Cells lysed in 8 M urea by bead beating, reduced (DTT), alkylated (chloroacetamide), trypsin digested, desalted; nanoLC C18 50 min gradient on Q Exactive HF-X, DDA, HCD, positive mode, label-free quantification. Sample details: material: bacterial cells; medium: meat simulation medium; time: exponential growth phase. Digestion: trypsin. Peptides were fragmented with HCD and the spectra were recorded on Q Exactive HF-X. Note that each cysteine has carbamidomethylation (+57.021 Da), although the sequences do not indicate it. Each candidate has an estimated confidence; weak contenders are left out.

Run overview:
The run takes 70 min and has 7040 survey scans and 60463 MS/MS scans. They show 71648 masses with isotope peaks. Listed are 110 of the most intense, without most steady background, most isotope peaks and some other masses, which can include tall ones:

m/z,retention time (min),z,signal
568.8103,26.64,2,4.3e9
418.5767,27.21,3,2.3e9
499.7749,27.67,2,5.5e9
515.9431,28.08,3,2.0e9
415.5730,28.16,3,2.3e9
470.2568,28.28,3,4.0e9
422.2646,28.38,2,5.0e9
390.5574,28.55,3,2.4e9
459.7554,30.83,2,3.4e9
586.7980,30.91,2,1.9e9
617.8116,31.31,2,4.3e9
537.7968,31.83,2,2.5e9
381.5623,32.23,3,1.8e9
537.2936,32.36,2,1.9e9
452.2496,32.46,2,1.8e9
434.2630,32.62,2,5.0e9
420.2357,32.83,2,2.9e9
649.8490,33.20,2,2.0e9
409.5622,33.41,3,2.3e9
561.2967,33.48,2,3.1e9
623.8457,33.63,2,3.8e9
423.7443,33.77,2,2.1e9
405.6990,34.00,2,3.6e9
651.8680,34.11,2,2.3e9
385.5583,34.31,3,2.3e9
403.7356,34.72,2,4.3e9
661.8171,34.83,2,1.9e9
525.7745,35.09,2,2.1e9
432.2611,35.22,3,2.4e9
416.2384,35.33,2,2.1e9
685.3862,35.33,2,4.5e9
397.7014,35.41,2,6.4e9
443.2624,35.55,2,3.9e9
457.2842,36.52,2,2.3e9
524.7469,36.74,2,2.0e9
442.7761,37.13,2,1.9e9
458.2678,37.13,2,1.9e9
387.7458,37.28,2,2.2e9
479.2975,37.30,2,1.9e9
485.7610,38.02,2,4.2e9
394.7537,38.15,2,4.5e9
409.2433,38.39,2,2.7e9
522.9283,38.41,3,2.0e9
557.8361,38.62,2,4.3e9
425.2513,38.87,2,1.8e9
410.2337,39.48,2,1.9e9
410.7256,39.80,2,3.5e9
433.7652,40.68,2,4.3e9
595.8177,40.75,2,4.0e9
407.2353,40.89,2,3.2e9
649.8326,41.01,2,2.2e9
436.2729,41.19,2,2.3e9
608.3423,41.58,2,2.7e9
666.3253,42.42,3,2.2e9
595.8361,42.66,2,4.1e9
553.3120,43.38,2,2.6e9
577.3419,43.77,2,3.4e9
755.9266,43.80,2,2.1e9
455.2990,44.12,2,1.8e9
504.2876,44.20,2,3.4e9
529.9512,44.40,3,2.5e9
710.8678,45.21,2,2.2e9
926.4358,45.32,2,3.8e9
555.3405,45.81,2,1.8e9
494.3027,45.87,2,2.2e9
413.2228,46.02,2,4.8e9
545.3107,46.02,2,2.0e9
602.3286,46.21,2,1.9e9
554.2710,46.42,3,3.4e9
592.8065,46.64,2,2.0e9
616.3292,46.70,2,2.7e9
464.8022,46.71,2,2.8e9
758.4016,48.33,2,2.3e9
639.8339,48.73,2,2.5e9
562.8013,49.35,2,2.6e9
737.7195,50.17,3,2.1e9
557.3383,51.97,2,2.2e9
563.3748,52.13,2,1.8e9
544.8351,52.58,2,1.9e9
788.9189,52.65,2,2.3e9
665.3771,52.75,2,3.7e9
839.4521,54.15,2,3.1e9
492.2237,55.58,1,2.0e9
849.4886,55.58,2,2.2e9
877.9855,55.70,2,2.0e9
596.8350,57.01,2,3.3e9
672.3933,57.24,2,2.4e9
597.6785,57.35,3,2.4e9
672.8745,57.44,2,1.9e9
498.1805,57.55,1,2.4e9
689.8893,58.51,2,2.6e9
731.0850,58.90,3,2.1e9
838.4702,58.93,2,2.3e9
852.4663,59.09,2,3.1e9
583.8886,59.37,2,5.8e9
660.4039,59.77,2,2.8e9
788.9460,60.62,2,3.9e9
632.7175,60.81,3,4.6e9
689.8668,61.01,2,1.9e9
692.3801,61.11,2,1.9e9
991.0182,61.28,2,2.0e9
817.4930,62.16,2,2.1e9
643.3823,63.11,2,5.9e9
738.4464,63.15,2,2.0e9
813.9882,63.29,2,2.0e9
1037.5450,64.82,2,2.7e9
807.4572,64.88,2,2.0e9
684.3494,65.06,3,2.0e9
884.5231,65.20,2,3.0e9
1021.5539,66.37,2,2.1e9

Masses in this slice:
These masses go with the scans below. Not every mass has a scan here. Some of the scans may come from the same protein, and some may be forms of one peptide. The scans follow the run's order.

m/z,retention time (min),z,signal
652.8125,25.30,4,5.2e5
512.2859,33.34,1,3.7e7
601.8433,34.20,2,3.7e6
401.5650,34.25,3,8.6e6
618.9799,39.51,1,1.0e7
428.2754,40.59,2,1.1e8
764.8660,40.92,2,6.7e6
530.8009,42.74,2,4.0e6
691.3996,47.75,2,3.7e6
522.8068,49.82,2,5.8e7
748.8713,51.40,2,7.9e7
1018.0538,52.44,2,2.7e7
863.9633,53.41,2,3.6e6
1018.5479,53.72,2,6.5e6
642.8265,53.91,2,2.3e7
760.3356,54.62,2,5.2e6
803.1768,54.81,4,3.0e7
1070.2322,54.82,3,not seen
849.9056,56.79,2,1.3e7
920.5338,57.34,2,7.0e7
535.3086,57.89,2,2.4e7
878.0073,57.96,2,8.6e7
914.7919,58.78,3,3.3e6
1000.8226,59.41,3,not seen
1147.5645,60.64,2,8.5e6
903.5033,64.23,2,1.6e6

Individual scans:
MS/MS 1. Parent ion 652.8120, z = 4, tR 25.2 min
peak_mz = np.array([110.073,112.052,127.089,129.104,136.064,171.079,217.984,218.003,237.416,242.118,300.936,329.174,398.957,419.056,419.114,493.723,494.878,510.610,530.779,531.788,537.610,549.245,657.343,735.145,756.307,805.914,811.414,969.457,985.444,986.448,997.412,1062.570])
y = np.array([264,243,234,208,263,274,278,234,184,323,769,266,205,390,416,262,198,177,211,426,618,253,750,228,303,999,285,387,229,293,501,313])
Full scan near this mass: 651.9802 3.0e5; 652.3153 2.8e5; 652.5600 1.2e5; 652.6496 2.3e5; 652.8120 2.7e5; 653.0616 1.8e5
Assignment: no confident match

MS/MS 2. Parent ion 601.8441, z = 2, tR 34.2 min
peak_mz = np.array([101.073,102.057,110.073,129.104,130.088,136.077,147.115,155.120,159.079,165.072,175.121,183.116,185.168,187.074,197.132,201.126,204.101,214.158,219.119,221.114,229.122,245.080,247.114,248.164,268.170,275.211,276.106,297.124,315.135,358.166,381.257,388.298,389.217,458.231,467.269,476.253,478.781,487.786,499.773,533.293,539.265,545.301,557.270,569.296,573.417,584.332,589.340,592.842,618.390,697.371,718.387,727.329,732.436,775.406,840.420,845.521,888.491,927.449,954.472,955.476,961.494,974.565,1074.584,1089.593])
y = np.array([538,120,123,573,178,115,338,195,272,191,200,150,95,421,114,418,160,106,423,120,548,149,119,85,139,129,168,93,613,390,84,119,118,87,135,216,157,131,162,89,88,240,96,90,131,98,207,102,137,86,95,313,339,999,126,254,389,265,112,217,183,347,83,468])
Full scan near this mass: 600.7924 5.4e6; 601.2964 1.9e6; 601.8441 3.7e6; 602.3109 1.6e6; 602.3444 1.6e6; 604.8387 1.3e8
Assignment: IDELNTELKK (prob. 0.99)
Annotated peaks: 129.104 (y1-H2O+), 229.122 (b2+), 1089.593 (y9+), 201.126 (a2+), 358.166 (b3+), 974.565 (y8+), 732.436 (y6+), 147.115 (y1+), 845.521 (y7+), 545.301 (y9++), 130.088 (y1-NH3+), 478.781 (y8-H2O++), 618.390 (y5+), 487.786 (y8++), 275.211 (y2+), 102.057 (imm. E), 388.298 (y3+), 592.842 (precursor-H2O++), 458.231 (internal-ELNT)
Likely interfering peptide: DAQIGELSGGQK/2 at m/z 601.81, with 187.074 (b2+), 315.135 (b3+), 389.217 (y4+), 476.253 (y5+), 589.340 (y6+), 718.387 (y7+), 775.406 (y8+), 888.491 (y9+)

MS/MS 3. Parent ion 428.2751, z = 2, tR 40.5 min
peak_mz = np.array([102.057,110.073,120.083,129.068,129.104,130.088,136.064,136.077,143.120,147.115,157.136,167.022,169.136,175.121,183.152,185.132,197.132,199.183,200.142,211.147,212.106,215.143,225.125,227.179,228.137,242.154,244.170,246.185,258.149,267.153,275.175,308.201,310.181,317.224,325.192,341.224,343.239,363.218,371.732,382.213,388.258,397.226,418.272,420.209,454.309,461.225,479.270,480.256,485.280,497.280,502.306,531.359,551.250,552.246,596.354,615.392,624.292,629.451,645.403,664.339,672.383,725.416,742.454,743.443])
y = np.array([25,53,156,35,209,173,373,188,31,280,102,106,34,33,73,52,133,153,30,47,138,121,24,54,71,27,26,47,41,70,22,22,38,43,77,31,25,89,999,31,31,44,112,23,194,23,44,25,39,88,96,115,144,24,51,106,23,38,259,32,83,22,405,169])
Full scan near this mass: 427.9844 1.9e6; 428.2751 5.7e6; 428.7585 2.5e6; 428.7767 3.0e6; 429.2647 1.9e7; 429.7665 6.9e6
Assignment: IPNITAVK (prob. 0.99)
Annotated peaks: 371.732 (y7++), 742.454 (y7+), 147.115 (y1+), 645.403 (y6+), 129.104 (y1-H2O+), 130.088 (y1-NH3+), 212.106 (internal-PN), 197.132 (internal-IT-H2O), 215.143 (internal-IT), 531.359 (y5+), 418.272 (y4+), 363.218 (y7-NH3++), 497.280 (internal-PNITA), 325.192 (b3+), 183.152 (a2+), 228.137 (internal-NI), 246.185 (y2+), 211.147 (b2+), 317.224 (y3+), 200.142 (internal-NI-CO)

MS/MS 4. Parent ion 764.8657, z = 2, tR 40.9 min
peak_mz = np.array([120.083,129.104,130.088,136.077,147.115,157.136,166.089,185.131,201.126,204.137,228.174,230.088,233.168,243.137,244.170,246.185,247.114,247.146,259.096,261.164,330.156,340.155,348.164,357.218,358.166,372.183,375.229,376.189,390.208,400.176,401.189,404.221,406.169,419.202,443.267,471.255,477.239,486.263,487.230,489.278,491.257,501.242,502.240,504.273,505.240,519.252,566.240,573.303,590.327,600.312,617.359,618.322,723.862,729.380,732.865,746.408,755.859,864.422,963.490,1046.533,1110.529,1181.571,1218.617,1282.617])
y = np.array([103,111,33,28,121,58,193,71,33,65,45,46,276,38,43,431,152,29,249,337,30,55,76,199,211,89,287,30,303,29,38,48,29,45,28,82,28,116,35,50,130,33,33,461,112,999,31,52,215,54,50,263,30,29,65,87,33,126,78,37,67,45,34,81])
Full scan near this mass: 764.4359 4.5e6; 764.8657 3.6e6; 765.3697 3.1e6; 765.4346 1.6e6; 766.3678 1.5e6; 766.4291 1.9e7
Assignment: VM(ox)TAM(ox)VTPFDAEGK (prob. 0.99)
Annotated peaks: 519.252 (y5+), 247.114 (b2+), 864.422 (y8+), 147.115 (y1+), 129.104 (y1-H2O+), 120.083 (imm. F), 1282.617 (y12+), 963.490 (y9+), 348.164 (b3+), 1110.529 (y10+), 732.865 (precursor-CH4SO++), 204.137 (y2+), 404.221 (y4+), 1181.571 (y11+), 419.202 (b4+), 401.189 (b4-H2O+), 1046.533 (y10-CH4SO+), 1218.617 (y12-CH4SO+), 130.088 (y1-NH3+), 502.240 (b5-CH4SO+), 501.242 (y5-H2O+), 755.859 (precursor-H2O++), 566.240 (b5+), 330.156 (b3-H2O+)

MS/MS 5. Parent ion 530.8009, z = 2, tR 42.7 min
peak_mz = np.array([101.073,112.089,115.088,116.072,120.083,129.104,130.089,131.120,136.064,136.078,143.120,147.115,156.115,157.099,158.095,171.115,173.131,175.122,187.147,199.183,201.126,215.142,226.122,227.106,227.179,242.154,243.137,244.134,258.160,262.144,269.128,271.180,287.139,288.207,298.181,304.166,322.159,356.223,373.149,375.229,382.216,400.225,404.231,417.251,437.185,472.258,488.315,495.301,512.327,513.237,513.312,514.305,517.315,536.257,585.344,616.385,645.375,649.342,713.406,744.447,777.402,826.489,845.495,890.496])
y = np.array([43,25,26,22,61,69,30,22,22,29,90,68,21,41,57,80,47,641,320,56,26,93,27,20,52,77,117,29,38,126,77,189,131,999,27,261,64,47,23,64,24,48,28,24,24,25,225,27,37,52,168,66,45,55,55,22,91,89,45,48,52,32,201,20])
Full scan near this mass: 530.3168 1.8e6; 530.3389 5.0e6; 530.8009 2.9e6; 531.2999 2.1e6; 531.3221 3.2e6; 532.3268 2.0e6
Assignment: AVIQIVDM(ox)R (prob. 0.99)
Annotated peaks: 175.122 (y1+), 143.120 (a2+), 649.342 (y5+), 171.115 (b2+), 322.159 (y2+), 158.095 (y1-NH3+), 585.344 (y5-CH4SO+), 536.257 (y4+), 777.402 (y6+), 713.406 (y6-CH4SO+), 101.073 (imm. Q), 258.160 (y2-CH4SO+), 826.489 (y7-CH4SO+), 472.258 (y4-CH4SO+), 112.089 (imm. R-NH3), 437.185 (y3+), 890.496 (y7+)

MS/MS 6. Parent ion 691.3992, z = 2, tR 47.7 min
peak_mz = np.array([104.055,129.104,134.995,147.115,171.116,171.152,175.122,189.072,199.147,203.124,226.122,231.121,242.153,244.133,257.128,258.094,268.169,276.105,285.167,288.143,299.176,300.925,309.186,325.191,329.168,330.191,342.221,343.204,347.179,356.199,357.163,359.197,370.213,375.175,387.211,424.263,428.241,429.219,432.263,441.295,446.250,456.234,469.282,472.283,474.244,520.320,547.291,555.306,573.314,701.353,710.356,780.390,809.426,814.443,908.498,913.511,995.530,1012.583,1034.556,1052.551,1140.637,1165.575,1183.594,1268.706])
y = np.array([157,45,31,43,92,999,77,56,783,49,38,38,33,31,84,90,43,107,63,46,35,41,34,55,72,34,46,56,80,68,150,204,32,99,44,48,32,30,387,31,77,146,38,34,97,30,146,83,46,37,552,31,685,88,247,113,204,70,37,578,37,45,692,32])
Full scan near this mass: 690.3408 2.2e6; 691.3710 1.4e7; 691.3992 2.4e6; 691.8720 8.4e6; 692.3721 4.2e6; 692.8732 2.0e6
Assignment: IGAGAVVINDIPDK (prob. 0.90)
Annotated peaks: 359.197 (y3+), 913.511 (y8+), 171.116 (b2+), 814.443 (y7+), 1012.583 (y9+), 342.221 (a5+), 129.104 (y1-H2O+), 147.115 (y1+), 469.282 (b6+), 701.353 (y6+), 1140.637 (y11+), 299.176 (b4+), 472.283 (y4+), 242.153 (b3+), 1268.706 (y13+), 370.213 (b5+), 244.133 (y2-H2O+)
Likely interfering peptide: VVMGSVVYDGSLR/2 at m/z 691.37, with 175.122 (y1+), 199.147 (b2+), 330.191 (b3+), 387.211 (b4+), 432.263 (y4+), 474.244 (b5+), 547.291 (y5+), 573.314 (b6+), 710.356 (y6+), 809.426 (y7+), 908.498 (y8+), 995.530 (y9+), 1052.551 (y10+), 1183.594 (y11+)

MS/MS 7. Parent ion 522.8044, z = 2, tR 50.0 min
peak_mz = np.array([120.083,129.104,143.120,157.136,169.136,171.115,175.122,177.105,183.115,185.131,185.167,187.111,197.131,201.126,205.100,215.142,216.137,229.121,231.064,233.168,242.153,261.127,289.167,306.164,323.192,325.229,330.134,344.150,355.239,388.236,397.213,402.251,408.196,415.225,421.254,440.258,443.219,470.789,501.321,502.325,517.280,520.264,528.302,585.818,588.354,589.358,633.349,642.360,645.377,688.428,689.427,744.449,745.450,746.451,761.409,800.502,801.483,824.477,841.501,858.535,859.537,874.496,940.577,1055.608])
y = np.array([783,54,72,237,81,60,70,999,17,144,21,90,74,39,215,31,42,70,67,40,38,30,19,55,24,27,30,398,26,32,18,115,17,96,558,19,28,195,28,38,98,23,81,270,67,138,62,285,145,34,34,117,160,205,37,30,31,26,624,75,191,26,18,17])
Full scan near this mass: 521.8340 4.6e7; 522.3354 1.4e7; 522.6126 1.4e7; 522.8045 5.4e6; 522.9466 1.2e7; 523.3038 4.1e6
Against scan 5, the neutral mass is about 15.99 Da lighter. The peaks in common include scan 5's b2+ and y1+. Moved by the same mass: that scan's y2+ to 306.164, y4+ to 520.264, y5+ to 633.349, y6+ to 761.409, y7+ to 874.496.
Assignment: AVIQIVDMR (prob. 0.90)
Annotated peaks: 143.120 (a2+), 175.122 (y1+), 633.349 (y5+), 171.115 (b2+), 306.164 (y2+), 761.409 (y6+), 874.496 (y7+), 520.264 (y4+)

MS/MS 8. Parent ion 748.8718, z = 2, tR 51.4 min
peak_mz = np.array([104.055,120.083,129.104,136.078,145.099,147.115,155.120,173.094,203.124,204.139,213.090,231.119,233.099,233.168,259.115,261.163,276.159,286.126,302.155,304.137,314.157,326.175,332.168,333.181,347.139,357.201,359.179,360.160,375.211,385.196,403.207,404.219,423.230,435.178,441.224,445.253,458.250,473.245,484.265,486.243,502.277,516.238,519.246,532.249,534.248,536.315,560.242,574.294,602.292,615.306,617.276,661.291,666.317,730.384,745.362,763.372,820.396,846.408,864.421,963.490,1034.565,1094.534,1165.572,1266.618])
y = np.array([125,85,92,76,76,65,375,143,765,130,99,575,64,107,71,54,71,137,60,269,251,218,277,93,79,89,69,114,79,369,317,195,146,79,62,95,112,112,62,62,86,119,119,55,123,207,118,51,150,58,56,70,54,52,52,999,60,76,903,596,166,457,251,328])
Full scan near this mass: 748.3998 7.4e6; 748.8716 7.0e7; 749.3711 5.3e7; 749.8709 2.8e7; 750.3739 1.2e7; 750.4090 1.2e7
Relative to scan 4, this peptide measures about 31.99 Da lighter. Shared peaks include that scan's y1+, y2+, y4+, y5+, y8+ and y9+. Shifted by that mass: scan 4's b5+ to 534.248.
Assignment: VMTAMVTPFDAEGK (prob. 0.99)
Annotated peaks: 763.372 (y7+), 864.421 (y8+), 203.124 (a2+), 963.490 (y9+), 231.119 (b2+), 1094.534 (y10+), 385.196 (b4-H2O+), 1266.618 (y12+), 403.207 (b4+), 332.168 (b3+), 304.137 (internal-MTA), 314.157 (b3-H2O+), 1165.572 (y11+), 404.219 (y4+), 173.094 (internal-TA), 286.126 (internal-MTA-H2O), 204.139 (y2+), 104.055 (imm. M), 534.248 (b5+), 516.238 (b5-H2O+), 519.246 (y5+), 560.242 (internal-PFDAE), 360.160 (internal-PFD), 473.245 (y9-H2O++), 445.253 (internal-VTPF), 333.181 (y3+), 129.104 (y1-H2O+), 120.083 (imm. F), 375.211 (a4+), 435.178 (internal-MTAM), 846.408 (y8-H2O+), 145.099 (internal-TA-CO), 147.115 (y1+), 233.099 (internal-MT), 302.155 (internal-AMV), 615.306 (b6-H2O+), 666.317 (y6+), 745.362 (y7-H2O+)

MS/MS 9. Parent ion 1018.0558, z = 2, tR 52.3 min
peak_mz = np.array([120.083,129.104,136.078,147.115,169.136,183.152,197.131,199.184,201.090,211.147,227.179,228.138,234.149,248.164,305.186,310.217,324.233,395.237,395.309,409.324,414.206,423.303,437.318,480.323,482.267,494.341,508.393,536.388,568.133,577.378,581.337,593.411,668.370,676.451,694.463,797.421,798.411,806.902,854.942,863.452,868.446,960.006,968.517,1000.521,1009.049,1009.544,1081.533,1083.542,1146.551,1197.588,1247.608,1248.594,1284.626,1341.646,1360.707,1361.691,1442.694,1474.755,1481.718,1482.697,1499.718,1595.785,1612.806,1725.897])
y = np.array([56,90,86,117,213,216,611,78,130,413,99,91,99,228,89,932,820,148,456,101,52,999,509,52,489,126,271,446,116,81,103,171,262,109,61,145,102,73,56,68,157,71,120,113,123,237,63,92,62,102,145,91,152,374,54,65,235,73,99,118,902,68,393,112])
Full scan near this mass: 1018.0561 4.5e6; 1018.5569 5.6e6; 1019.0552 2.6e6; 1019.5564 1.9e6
Assignment: VPIILGTGSNNTAESVSFTK (prob. 0.99)
Annotated peaks: 423.303 (b4+), 310.217 (b3+), 1499.718 (y15+), 324.233 (internal-PII), 197.131 (b2+), 437.318 (internal-PIIL), 482.267 (y4+), 395.309 (a4+), 536.388 (b5+), 211.147 (internal-PI), 1612.806 (y16+), 1341.646 (y13+), 508.393 (a5+), 668.370 (y6+), 1009.544 (precursor-NH3++), 1442.694 (y14+), 248.164 (y2+), 183.152 (internal-PI-CO), 169.136 (a2+), 593.411 (b6+), 868.446 (y8+), 1284.626 (y12+), 395.237 (y3+), 797.421 (y7+), 201.090 (internal-AE), 494.341 (internal-PIILG), 1009.049 (precursor-H2O++), 968.517 (y19++), 1482.697 (y15-NH3+), 147.115 (y1+), 1725.897 (y17+), 676.451 (b7-H2O+), 581.337 (y5+), 1197.588 (y11+), 1481.718 (y15-H2O+), 227.179 (internal-II), 1083.542 (y10+), 129.104 (y1-H2O+), 199.184 (internal-II-CO), 806.902 (y16++), 960.006 (y19-NH3++), 863.452 (y17++), 1595.785 (y16-NH3+), 694.463 (b7+), 854.942 (y17-NH3++), 120.083 (imm. F)

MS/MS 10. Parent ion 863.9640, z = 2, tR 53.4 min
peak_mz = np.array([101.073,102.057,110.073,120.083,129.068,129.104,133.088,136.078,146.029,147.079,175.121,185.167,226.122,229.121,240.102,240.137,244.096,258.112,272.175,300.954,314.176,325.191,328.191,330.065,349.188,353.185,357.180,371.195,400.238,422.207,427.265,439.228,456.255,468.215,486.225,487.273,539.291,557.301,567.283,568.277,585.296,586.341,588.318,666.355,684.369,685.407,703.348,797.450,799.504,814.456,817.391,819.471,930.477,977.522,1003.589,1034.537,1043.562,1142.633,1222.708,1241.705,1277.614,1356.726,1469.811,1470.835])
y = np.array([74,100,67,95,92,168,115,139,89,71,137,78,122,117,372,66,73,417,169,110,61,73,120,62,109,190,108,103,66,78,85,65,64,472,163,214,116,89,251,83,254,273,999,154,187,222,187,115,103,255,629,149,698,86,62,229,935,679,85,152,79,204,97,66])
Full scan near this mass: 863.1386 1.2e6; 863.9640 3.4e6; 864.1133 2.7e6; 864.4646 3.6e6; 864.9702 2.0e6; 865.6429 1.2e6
Assignment: EQLDVVLLNDPAASSR (prob. 0.99)
Annotated peaks: 588.318 (y6+), 1043.562 (y10+), 930.477 (y9+), 1142.633 (y11+), 817.391 (y8+), 468.215 (b4-H2O+), 258.112 (b2+), 240.102 (b2-H2O+), 585.296 (b5+), 567.283 (b5-H2O+), 1356.726 (y13+), 353.185 (b3-H2O+), 703.348 (y7+), 684.369 (b6+), 486.225 (b4+), 666.355 (b6-H2O+), 1241.705 (y12+), 175.121 (y1+), 328.191 (internal-LDV), 229.121 (internal-LD), 797.450 (b7+), 349.188 (y3+), 357.180 (internal-QLD), 371.195 (b3+), 102.057 (a1+), 1469.811 (y14+), 557.301 (a5+), 101.073 (imm. Q), 240.137 (internal-PAA), 456.255 (internal-QLDV), 314.176 (internal-DVV)
Likely interfering peptide: EKVNQLTEQLENEGYEVVSQPR/3 at m/z 863.78, with 272.175 (y2+), 400.238 (y3+), 487.273 (y4+), 586.341 (y5+), 685.407 (y6+), 814.456 (y7+), 977.522 (y8+), 1034.537 (y9+)

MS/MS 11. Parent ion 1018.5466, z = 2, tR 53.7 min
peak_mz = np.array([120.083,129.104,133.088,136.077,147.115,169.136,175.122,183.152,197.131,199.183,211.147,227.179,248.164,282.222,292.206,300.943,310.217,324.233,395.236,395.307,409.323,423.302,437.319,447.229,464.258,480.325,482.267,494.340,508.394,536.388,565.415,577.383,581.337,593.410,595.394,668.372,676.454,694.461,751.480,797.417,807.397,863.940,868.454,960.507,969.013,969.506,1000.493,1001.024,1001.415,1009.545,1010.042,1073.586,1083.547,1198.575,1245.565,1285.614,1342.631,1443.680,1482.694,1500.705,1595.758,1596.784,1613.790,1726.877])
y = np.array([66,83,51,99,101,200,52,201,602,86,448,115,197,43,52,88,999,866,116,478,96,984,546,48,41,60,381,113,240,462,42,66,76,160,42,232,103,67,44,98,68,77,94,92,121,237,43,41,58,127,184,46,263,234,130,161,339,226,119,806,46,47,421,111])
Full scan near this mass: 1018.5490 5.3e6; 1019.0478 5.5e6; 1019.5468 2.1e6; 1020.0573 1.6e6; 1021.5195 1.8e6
Relative to scan 9, this peptide measures about 0.98 Da heavier. Recurring here: scan 9's y2+, y3+, y4+, y5+, y6+, y7+, y8+ and y10+. Shifted by that mass: scan 9's y11+ to 1198.575, y12+ to 1285.614, y13+ to 1342.631, y14+ to 1443.680, y15+ to 1500.705.
Assignment: VPIILGTGSN(deam)NTAESVSFTK (prob. 0.95)
Annotated peaks: 310.217 (b3+), 423.302 (b4+), 324.233 (internal-PII), 1500.705 (y15+), 197.131 (b2+), 437.319 (internal-PIIL), 395.307 (a4+), 536.388 (b5+), 211.147 (internal-PI), 1613.790 (y16+), 482.267 (y4+), 1342.631 (y13+), 1083.547 (y10+), 508.394 (a5+), 969.506 (y9+), 1198.575 (y11+), 668.372 (y6+), 1443.680 (y14+), 183.152 (internal-PI-CO), 169.136 (a2+), 248.164 (y2+), 1010.042 (precursor-H2O++ M+1), 1285.614 (y12+), 593.410 (b6+), 1009.545 (precursor-H2O++), 969.013 (y19++), 1482.694 (y15-H2O+), 395.236 (y3+), 227.179 (internal-II), 494.340 (internal-PIILG), 1726.877 (y17+), 676.454 (b7-H2O+), 147.115 (y1+), 797.417 (y7+), 868.454 (y8+), 199.183 (internal-II-CO), 129.104 (y1-H2O+), 863.940 (y17++), 581.337 (y5+), 807.397 (y16++), 694.461 (b7+), 120.083 (imm. F), 292.206 (b3-H2O+), 751.480 (b8+), 282.222 (a3+), 595.394 (internal-PIILGT), 565.415 (a6+), 464.258 (y4-H2O+)

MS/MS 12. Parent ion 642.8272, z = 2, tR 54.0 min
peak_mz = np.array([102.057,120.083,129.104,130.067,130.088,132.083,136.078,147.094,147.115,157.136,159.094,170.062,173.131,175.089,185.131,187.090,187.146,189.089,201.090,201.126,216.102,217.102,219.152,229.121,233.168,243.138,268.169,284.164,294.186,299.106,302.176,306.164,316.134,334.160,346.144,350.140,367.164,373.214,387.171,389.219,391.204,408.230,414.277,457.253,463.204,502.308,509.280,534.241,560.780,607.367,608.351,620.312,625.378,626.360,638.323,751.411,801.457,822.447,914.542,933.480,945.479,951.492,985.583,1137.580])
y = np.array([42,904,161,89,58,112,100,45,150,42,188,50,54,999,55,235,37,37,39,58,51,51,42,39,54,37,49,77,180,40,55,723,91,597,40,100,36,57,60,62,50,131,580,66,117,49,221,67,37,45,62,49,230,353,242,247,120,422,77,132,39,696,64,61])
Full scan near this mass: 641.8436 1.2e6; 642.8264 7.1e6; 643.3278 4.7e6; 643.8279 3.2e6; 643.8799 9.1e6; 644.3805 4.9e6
Assignment: FWEAIETNFK (prob. 0.99)
Annotated peaks: 120.083 (imm. F), 306.164 (a2+), 951.492 (y8+), 334.160 (b2+), 822.447 (y7+), 751.411 (y6+), 638.323 (y5+), 509.280 (y4+), 159.094 (imm. W), 294.186 (y2+), 129.104 (y1-H2O+), 147.115 (y1+), 933.480 (y8-H2O+), 408.230 (y3+), 463.204 (b3+), 316.134 (internal-WE), 534.241 (b4+), 1137.580 (y9+), 387.171 (internal-WEA), 130.088 (y1-NH3+), 185.131 (internal-AI), 216.102 (internal-TN), 391.204 (y3-NH3+), 620.312 (y5-H2O+), 102.057 (imm. E), 157.136 (internal-AI-CO), 201.090 (internal-EA), 243.138 (internal-IE), 560.780 (y9-NH3++)

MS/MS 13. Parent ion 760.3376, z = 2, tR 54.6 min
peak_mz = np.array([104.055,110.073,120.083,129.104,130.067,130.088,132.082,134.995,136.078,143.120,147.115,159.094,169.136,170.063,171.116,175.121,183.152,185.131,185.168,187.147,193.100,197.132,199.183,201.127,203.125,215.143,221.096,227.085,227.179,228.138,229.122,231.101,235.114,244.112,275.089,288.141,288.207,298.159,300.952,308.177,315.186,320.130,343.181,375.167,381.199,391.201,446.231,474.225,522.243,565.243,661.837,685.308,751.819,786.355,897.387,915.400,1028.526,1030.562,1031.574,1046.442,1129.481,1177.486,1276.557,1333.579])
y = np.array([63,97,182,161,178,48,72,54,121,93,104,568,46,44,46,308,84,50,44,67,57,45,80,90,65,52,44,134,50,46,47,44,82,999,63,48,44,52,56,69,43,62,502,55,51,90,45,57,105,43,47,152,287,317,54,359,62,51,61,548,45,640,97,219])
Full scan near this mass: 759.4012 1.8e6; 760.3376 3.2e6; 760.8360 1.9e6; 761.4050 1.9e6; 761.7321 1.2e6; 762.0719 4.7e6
Assignment: WGVMMETYMTDR (prob. 0.99)
Annotated peaks: 244.112 (b2+), 1177.486 (y9+), 159.094 (imm. W), 1046.442 (y8+), 343.181 (b3+), 915.400 (y7+), 786.355 (y6+), 175.121 (y1+), 751.819 (precursor-NH3++), 1333.579 (y11+), 685.308 (y5+), 136.078 (imm. Y), 522.243 (y4+), 1276.557 (y10+), 391.201 (y3+), 104.055 (imm. M), 474.225 (b4+), 897.387 (y7-H2O+), 288.141 (internal-GVM), 446.231 (a4+), 231.101 (internal-ET), 315.186 (a3+)

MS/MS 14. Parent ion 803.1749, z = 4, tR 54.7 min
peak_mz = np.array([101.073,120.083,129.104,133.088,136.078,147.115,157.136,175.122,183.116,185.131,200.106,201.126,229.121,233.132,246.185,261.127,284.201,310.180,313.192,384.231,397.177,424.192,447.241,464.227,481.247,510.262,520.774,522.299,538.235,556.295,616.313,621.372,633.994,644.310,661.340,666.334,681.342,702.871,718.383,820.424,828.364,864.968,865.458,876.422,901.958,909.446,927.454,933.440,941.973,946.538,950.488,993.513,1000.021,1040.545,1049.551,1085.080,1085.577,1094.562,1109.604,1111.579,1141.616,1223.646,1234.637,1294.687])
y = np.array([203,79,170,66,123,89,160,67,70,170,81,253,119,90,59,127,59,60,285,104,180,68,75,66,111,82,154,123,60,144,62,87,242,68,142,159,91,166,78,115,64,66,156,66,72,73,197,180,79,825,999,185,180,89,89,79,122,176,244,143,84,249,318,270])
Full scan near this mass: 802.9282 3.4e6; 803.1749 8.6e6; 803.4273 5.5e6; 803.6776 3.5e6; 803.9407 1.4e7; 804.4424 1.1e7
Assignment: EVADLGADGVLAVVPYYNKPSQAGIYAHYK picked at isotope +1 (prob. 0.90)
Annotated peaks: 950.488 (y16++), 1234.637 (y11+), 313.192 (internal-KPS), 201.126 (a2+), 633.994 (y16+++), 101.073 (imm. Q), 927.454 (b10+), 1000.021 (y17++), 397.177 (b4-H2O+), 185.131 (internal-LA), 129.104 (y1-H2O+), 157.136 (internal-LA-CO), 666.334 (internal-PYYNK), 1111.579 (b12+), 261.127 (internal-PY), 136.078 (imm. Y), 1085.577 (y19++ M+1), 229.121 (b2+), 820.424 (y14++), 681.342 (y5+), 233.132 (internal-PY-CO), 1049.551 (y18++), 147.115 (y1+), 1040.545 (b11+), 1141.616 (y20++), 510.262 (b5-H2O+), 200.106 (internal-QA), 1085.080 (y19++), 941.973 (y16-NH3++), 447.241 (y3+), 909.446 (b10-H2O+), 901.958 (y15++), 424.192 (internal-PYY), 538.235 (internal-PYYN), 310.180 (y2+), 284.201 (internal-VLA)

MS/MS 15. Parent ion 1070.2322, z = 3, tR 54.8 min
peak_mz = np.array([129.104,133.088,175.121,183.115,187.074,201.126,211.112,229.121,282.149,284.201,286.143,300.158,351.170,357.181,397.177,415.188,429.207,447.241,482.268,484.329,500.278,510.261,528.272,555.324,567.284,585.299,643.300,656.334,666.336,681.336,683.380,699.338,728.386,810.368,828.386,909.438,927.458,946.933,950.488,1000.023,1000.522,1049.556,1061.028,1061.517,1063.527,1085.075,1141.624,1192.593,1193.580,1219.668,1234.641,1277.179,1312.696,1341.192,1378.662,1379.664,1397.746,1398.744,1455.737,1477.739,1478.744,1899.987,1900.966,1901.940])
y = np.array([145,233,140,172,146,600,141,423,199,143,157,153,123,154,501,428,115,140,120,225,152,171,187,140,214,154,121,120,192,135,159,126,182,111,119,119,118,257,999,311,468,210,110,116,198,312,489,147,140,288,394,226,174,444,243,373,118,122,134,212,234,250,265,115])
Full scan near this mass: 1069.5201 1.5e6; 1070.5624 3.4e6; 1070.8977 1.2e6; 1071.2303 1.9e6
Assignment: EVADLGADGVLAVVPYYNKPSQAGIYAHYK (prob. 0.99)
Annotated peaks: 950.488 (y16++), 201.126 (a2+), 397.177 (b4-H2O+), 1141.624 (y20++), 1000.522 (y17++ M+1), 415.188 (b4+), 229.121 (b2+), 1234.641 (y11+), 1085.075 (y19++), 1000.023 (y17++), 1219.668 (y22++), 1899.987 (y16+), 1277.179 (y23++), 567.284 (b6-H2O+), 1049.556 (y18++), 282.149 (b3-H2O+), 666.336 (internal-PYYNK), 528.272 (b5+), 1312.696 (y24++), 510.261 (b5-H2O+), 286.143 (internal-VAD), 357.181 (internal-ADLG), 585.299 (b6+), 300.158 (b3+), 500.278 (a5+), 187.074 (internal-AD), 129.104 (y1-H2O+), 284.201 (internal-VLA), 211.112 (b2-H2O+), 447.241 (y3+), 656.334 (b7+), 909.438 (b10-H2O+), 828.386 (b9+), 1397.746 (y26++), 927.458 (b10+), 810.368 (b9-H2O+)

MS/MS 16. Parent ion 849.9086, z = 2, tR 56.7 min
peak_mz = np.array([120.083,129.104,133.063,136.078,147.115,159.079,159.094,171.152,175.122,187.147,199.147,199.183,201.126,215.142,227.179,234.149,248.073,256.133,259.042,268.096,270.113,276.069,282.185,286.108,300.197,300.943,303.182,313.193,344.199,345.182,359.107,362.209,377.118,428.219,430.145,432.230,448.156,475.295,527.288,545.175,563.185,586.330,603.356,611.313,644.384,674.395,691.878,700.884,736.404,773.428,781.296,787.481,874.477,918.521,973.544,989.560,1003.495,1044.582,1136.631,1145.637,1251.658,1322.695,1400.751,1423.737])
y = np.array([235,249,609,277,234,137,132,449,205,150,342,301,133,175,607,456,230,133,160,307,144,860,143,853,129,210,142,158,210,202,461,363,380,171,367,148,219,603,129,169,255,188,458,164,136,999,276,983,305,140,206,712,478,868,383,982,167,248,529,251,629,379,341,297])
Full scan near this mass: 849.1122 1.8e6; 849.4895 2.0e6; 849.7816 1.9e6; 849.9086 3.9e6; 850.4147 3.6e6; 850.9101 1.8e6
Assignment: DCTADFAMLAQLQSK (prob. 0.99)
Annotated peaks: 674.395 (y6+), 989.560 (y9+), 918.521 (y8+), 276.069 (b2+), 787.481 (y7+), 1251.658 (y11+), 475.295 (y4+), 1136.631 (y10+), 359.107 (b3-H2O+), 603.356 (y5+), 234.149 (y2+), 377.118 (b3+), 1322.695 (y12+), 430.145 (b4-H2O+), 362.209 (y3+), 1423.737 (y13+), 563.185 (b5+), 129.104 (y1-H2O+), 120.083 (imm. F), 147.115 (y1+), 248.073 (a2+), 448.156 (b4+), 344.199 (y3-H2O+), 781.296 (b7+), 345.182 (y3-NH3+), 586.330 (y5-NH3+), 545.175 (b5-H2O+), 313.193 (internal-LAQ)
Likely interfering peptide: LLAPGTTAVTELVEQR/2 at m/z 849.48, with 175.122 (y1+), 227.179 (b2+), 303.182 (y2+), 644.384 (y5+), 773.428 (y6+), 874.477 (y7+), 973.544 (y8+), 1044.582 (y9+), 1145.637 (y10+), 1400.751 (y13+)

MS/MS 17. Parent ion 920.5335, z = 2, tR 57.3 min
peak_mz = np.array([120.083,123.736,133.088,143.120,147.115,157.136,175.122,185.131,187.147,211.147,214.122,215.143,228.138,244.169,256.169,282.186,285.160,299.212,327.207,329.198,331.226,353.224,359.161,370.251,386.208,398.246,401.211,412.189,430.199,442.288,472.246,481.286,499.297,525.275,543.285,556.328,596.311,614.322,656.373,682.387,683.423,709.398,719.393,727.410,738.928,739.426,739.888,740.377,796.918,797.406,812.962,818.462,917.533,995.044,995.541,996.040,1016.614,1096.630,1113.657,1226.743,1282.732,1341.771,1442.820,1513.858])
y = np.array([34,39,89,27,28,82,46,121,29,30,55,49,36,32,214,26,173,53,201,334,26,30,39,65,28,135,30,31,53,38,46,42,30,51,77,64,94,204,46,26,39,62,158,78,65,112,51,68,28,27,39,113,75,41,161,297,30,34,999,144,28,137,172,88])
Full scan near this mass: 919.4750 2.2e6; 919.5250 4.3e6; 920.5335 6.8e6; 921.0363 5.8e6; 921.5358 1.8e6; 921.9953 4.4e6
Assignment: AIAAATDLPVVVYNIPGR (prob. 0.99)
Annotated peaks: 1113.657 (y10+), 329.198 (y3+), 256.169 (b3+), 614.322 (b7+), 327.207 (b4+), 1442.820 (y13+), 719.393 (y6+), 1226.743 (y11+), 1341.771 (y12+), 398.246 (b5+), 185.131 (b2+), 818.462 (y7+), 596.311 (b7-H2O+), 1513.858 (y14+), 157.136 (a2+), 727.410 (b8+), 917.533 (y8+), 370.251 (a5+), 556.328 (y5+), 709.398 (b8-H2O+), 214.122 (internal-AAA), 299.212 (a4+), 175.122 (y1+), 481.286 (b6-H2O+), 359.161 (internal-AATD), 442.288 (y4+), 228.138 (internal-NI), 1096.630 (y10-NH3+), 211.147 (internal-LP), 401.211 (internal-ATDL), 499.297 (b6+)

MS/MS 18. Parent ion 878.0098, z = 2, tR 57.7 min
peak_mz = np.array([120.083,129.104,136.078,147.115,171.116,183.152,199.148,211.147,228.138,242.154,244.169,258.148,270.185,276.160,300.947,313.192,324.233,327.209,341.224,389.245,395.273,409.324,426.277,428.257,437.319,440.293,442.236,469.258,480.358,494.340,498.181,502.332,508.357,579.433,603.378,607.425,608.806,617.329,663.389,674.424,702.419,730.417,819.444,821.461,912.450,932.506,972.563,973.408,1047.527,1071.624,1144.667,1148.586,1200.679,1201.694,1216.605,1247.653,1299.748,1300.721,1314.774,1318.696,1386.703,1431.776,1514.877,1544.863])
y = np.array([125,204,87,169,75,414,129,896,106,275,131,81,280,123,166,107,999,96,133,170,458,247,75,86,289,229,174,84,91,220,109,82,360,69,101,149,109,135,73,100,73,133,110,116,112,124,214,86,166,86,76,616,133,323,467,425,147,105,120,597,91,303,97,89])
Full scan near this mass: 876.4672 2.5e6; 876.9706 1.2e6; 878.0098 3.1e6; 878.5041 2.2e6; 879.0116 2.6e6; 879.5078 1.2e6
Assignment: LPIIAVTDEEATIIEK (prob. 0.99)
Annotated peaks: 324.233 (b3+), 211.147 (b2+), 1148.586 (y10+), 1318.696 (y12+), 395.273 (internal-PIIA), 1247.653 (y11+), 183.152 (a2+), 508.357 (b5+), 1431.776 (y13+), 437.319 (b4+), 409.324 (a4+), 494.340 (internal-PIIAV), 129.104 (y1-H2O+), 389.245 (y3+), 147.115 (y1+), 1047.527 (y9+), 607.425 (b6+), 932.506 (y8+), 276.160 (y2+), 821.461 (y15++), 603.378 (y5+), 674.424 (y6+), 480.358 (a5+), 1544.863 (y14+), 502.332 (y4+), 258.148 (y2-H2O+), 171.116 (internal-AV), 579.433 (a6+)
Likely interfering peptide: LQAEIGGTLLSNIEVAK/2 at m/z 878.51, with 242.154 (b2+), 313.192 (b3+), 442.236 (b4+), 1144.667 (y11+), 1201.694 (y12+), 1314.774 (y13+)

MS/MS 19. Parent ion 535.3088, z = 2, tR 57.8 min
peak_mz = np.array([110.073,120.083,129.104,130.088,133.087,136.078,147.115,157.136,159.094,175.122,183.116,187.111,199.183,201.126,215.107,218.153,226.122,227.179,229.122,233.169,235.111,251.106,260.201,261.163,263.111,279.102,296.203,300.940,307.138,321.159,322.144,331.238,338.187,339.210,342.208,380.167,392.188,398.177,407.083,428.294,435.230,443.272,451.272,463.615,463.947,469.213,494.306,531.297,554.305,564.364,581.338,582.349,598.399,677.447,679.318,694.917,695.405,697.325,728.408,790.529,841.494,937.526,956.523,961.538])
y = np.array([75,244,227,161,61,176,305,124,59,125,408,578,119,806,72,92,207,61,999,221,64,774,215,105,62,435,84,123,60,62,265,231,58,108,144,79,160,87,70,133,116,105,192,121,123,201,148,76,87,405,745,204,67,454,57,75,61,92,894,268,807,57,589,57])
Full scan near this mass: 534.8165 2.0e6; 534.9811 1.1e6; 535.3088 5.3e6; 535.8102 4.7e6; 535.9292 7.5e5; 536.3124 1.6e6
Assignment: LDLFSYAIK (prob. 0.99)
Annotated peaks: 229.122 (b2+), 728.408 (y6+), 841.494 (y7+), 201.126 (a2+), 251.106 (internal-SY), 581.338 (y5+), 956.523 (y8+), 147.115 (y1+), 322.144 (internal-SYA), 120.083 (imm. F), 331.238 (y3+), 129.104 (y1-H2O+), 233.169 (internal-LF-CO), 260.201 (y2+), 469.213 (internal-FSYA), 136.078 (imm. Y), 130.088 (y1-NH3+), 494.306 (y4+), 342.208 (b3+), 435.230 (internal-SYAI), 261.163 (internal-LF), 398.177 (internal-FSY), 380.167 (internal-FSY-H2O), 235.111 (internal-FS)

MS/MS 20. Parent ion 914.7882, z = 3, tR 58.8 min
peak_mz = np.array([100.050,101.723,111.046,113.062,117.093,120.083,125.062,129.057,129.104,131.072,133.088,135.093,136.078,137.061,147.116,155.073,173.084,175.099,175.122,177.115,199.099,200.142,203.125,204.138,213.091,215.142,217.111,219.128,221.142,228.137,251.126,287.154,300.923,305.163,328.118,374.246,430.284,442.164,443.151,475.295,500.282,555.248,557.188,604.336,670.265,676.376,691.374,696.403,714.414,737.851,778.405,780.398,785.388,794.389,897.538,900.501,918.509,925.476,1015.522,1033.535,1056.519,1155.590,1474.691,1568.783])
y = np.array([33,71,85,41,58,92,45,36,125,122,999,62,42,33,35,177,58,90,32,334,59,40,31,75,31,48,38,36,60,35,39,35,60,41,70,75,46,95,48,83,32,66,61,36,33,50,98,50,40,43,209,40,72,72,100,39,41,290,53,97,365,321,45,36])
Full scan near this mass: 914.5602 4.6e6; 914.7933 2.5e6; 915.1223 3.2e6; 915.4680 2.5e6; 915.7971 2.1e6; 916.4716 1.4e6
Assignment: EIKETLGFDPDDNIVMFSSETGLGK (prob. 0.99)
Annotated peaks: 1056.519 (y10+), 177.115 (b3-H2O++), 1155.590 (y11+), 925.476 (y9+), 778.405 (y8+), 129.104 (y1-H2O+), 691.374 (y7+), 1033.535 (b9+), 442.164 (internal-PDDN), 120.083 (imm. F), 475.295 (y5+), 374.246 (y4+), 204.138 (y2+), 794.389 (b14++), 785.388 (b14-H2O++), 328.118 (internal-DPD), 555.248 (internal-PDDNI), 1015.522 (b9-H2O+), 696.403 (b6-H2O+), 215.142 (a2+), 1474.691 (b13+), 737.851 (b13++), 918.509 (b8+), 714.414 (b6+), 200.142 (internal-NI-CO), 900.501 (b8-H2O+), 604.336 (y6+), 228.137 (internal-NI), 147.116 (y1+), 500.282 (b4+), 213.091 (internal-DP)

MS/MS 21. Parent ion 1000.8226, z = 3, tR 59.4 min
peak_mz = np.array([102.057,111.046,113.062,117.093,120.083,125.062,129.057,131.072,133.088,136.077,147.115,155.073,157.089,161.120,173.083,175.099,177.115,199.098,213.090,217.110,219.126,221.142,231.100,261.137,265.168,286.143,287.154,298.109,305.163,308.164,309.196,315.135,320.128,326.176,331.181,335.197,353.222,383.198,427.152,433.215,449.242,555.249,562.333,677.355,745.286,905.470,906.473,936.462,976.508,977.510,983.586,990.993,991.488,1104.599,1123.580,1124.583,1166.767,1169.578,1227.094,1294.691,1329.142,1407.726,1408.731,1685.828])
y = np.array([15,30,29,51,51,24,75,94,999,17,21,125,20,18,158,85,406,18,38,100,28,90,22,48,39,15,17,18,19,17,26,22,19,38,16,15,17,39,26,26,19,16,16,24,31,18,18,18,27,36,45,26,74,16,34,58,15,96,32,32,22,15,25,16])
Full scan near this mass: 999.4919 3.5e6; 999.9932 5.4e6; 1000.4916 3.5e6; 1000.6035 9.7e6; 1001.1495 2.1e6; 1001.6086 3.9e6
Assignment: ETLGFDPDDNIVMFSSETGLGKDQAWK (prob. 0.60)
Annotated peaks: 1169.578 (y21++), 120.083 (imm. F), 383.198 (b4-H2O+), 326.176 (b3-H2O+), 213.090 (b2-H2O+), 231.100 (b2+), 147.115 (y1+), 102.057 (a1+)

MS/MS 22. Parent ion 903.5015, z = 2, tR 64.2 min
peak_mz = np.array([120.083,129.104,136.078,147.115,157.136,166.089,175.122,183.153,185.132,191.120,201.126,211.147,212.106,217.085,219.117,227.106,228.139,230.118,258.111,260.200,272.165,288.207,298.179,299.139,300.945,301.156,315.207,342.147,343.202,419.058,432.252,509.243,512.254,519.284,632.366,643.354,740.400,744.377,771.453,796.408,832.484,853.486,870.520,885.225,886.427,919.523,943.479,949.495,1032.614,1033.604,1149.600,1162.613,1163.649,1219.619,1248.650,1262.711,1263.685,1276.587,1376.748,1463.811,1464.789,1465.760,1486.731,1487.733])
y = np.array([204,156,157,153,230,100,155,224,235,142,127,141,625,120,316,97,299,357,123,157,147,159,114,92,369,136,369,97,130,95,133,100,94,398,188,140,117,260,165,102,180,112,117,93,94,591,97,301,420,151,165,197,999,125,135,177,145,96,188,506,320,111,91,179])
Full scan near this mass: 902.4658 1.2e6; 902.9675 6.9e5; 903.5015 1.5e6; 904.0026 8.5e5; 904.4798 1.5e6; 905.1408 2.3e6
Assignment: ASAISNVMLSSLLSGDLK (prob. 0.99)
Annotated peaks: 1163.649 (y11+), 212.106 (b3-H2O+), 919.523 (y9+), 1463.811 (y14+), 1032.614 (y10+), 519.284 (y5+), 315.207 (a4+), 230.118 (b3+), 632.366 (y6+), 1376.748 (y13+), 832.484 (y8+), 1262.711 (y12+), 260.200 (y2+), 129.104 (y1-H2O+), 147.115 (y1+), 272.165 (internal-SAI), 643.354 (b7+), 301.156 (internal-SNV), 432.252 (y4+), 343.202 (b4+)

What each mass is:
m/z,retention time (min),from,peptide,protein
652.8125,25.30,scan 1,unassigned,-
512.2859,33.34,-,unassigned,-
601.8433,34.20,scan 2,IDELNTELKK,cysE
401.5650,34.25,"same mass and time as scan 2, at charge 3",IDELNTELKK,cysE
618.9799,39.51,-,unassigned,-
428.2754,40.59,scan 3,IPNITAVK,dapA
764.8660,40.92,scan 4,VM(ox)TAM(ox)VTPFDAEGK,dapA
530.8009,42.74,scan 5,AVIQIVDM(ox)R,engB
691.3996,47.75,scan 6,IGAGAVVINDIPDK,cysE
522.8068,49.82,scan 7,AVIQIVDMR,engB
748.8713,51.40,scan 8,VMTAMVTPFDAEGK,dapA
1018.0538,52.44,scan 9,VPIILGTGSNNTAESVSFTK,dapA
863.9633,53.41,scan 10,EQLDVVLLNDPAASSR,cysE
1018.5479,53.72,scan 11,VPIILGTGSN(deam)NTAESVSFTK,dapA
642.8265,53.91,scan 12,FWEAIETNFK,Alpha-keto-acid decarboxylase (A0A1D2L4T6)
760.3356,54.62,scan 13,WGVMMETYMTDR,engB
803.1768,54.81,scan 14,EVADLGADGVLAVVPYYNKPSQAGIYAHYK picked at isotope +1,dapA
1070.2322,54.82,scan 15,EVADLGADGVLAVVPYYNKPSQAGIYAHYK,dapA
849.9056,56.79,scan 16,DCTADFAMLAQLQSK,dapA
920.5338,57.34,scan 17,AIAAATDLPVVVYNIPGR,dapA
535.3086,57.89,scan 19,LDLFSYAIK,dapA
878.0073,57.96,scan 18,LPIIAVTDEEATIIEK,dapA
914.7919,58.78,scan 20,EIKETLGFDPDDNIVMFSSETGLGK,engB
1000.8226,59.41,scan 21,ETLGFDPDDNIVMFSSETGLGKDQAWK (uncertain),"engB, if the peptide is right"
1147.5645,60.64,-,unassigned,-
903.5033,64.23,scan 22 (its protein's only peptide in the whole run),ASAISNVMLSSLLSGDLK,thrB (rests on one peptide)

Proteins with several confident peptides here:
- Scans 2, 6 and 10: 3 peptides of Serine acetyltransferase (cysE, A0A1D2KCX0). These scans cover residues 7-22, 144-157 and 188-197 of its 212 residues.
- Scans 3, 4, 8, 9, 11, 14, 15, 16, 17, 18 and 19: 8 peptides of 4-hydroxy-tetrahydrodipicolinate synthase (dapA, A0A1D2KR53). These scans cover residues 6-19, 58-66, 72-139, 155-177 and 269-284 of its 294 residues.
- Scans 5, 7, 13 and 20: 3 peptides of Probable GTP-binding protein EngB (engB, A0A1D2KQB9). These scans cover residues 92-103, 108-116 and 158-182 of its 193 residues. Scan 21 may belong here too.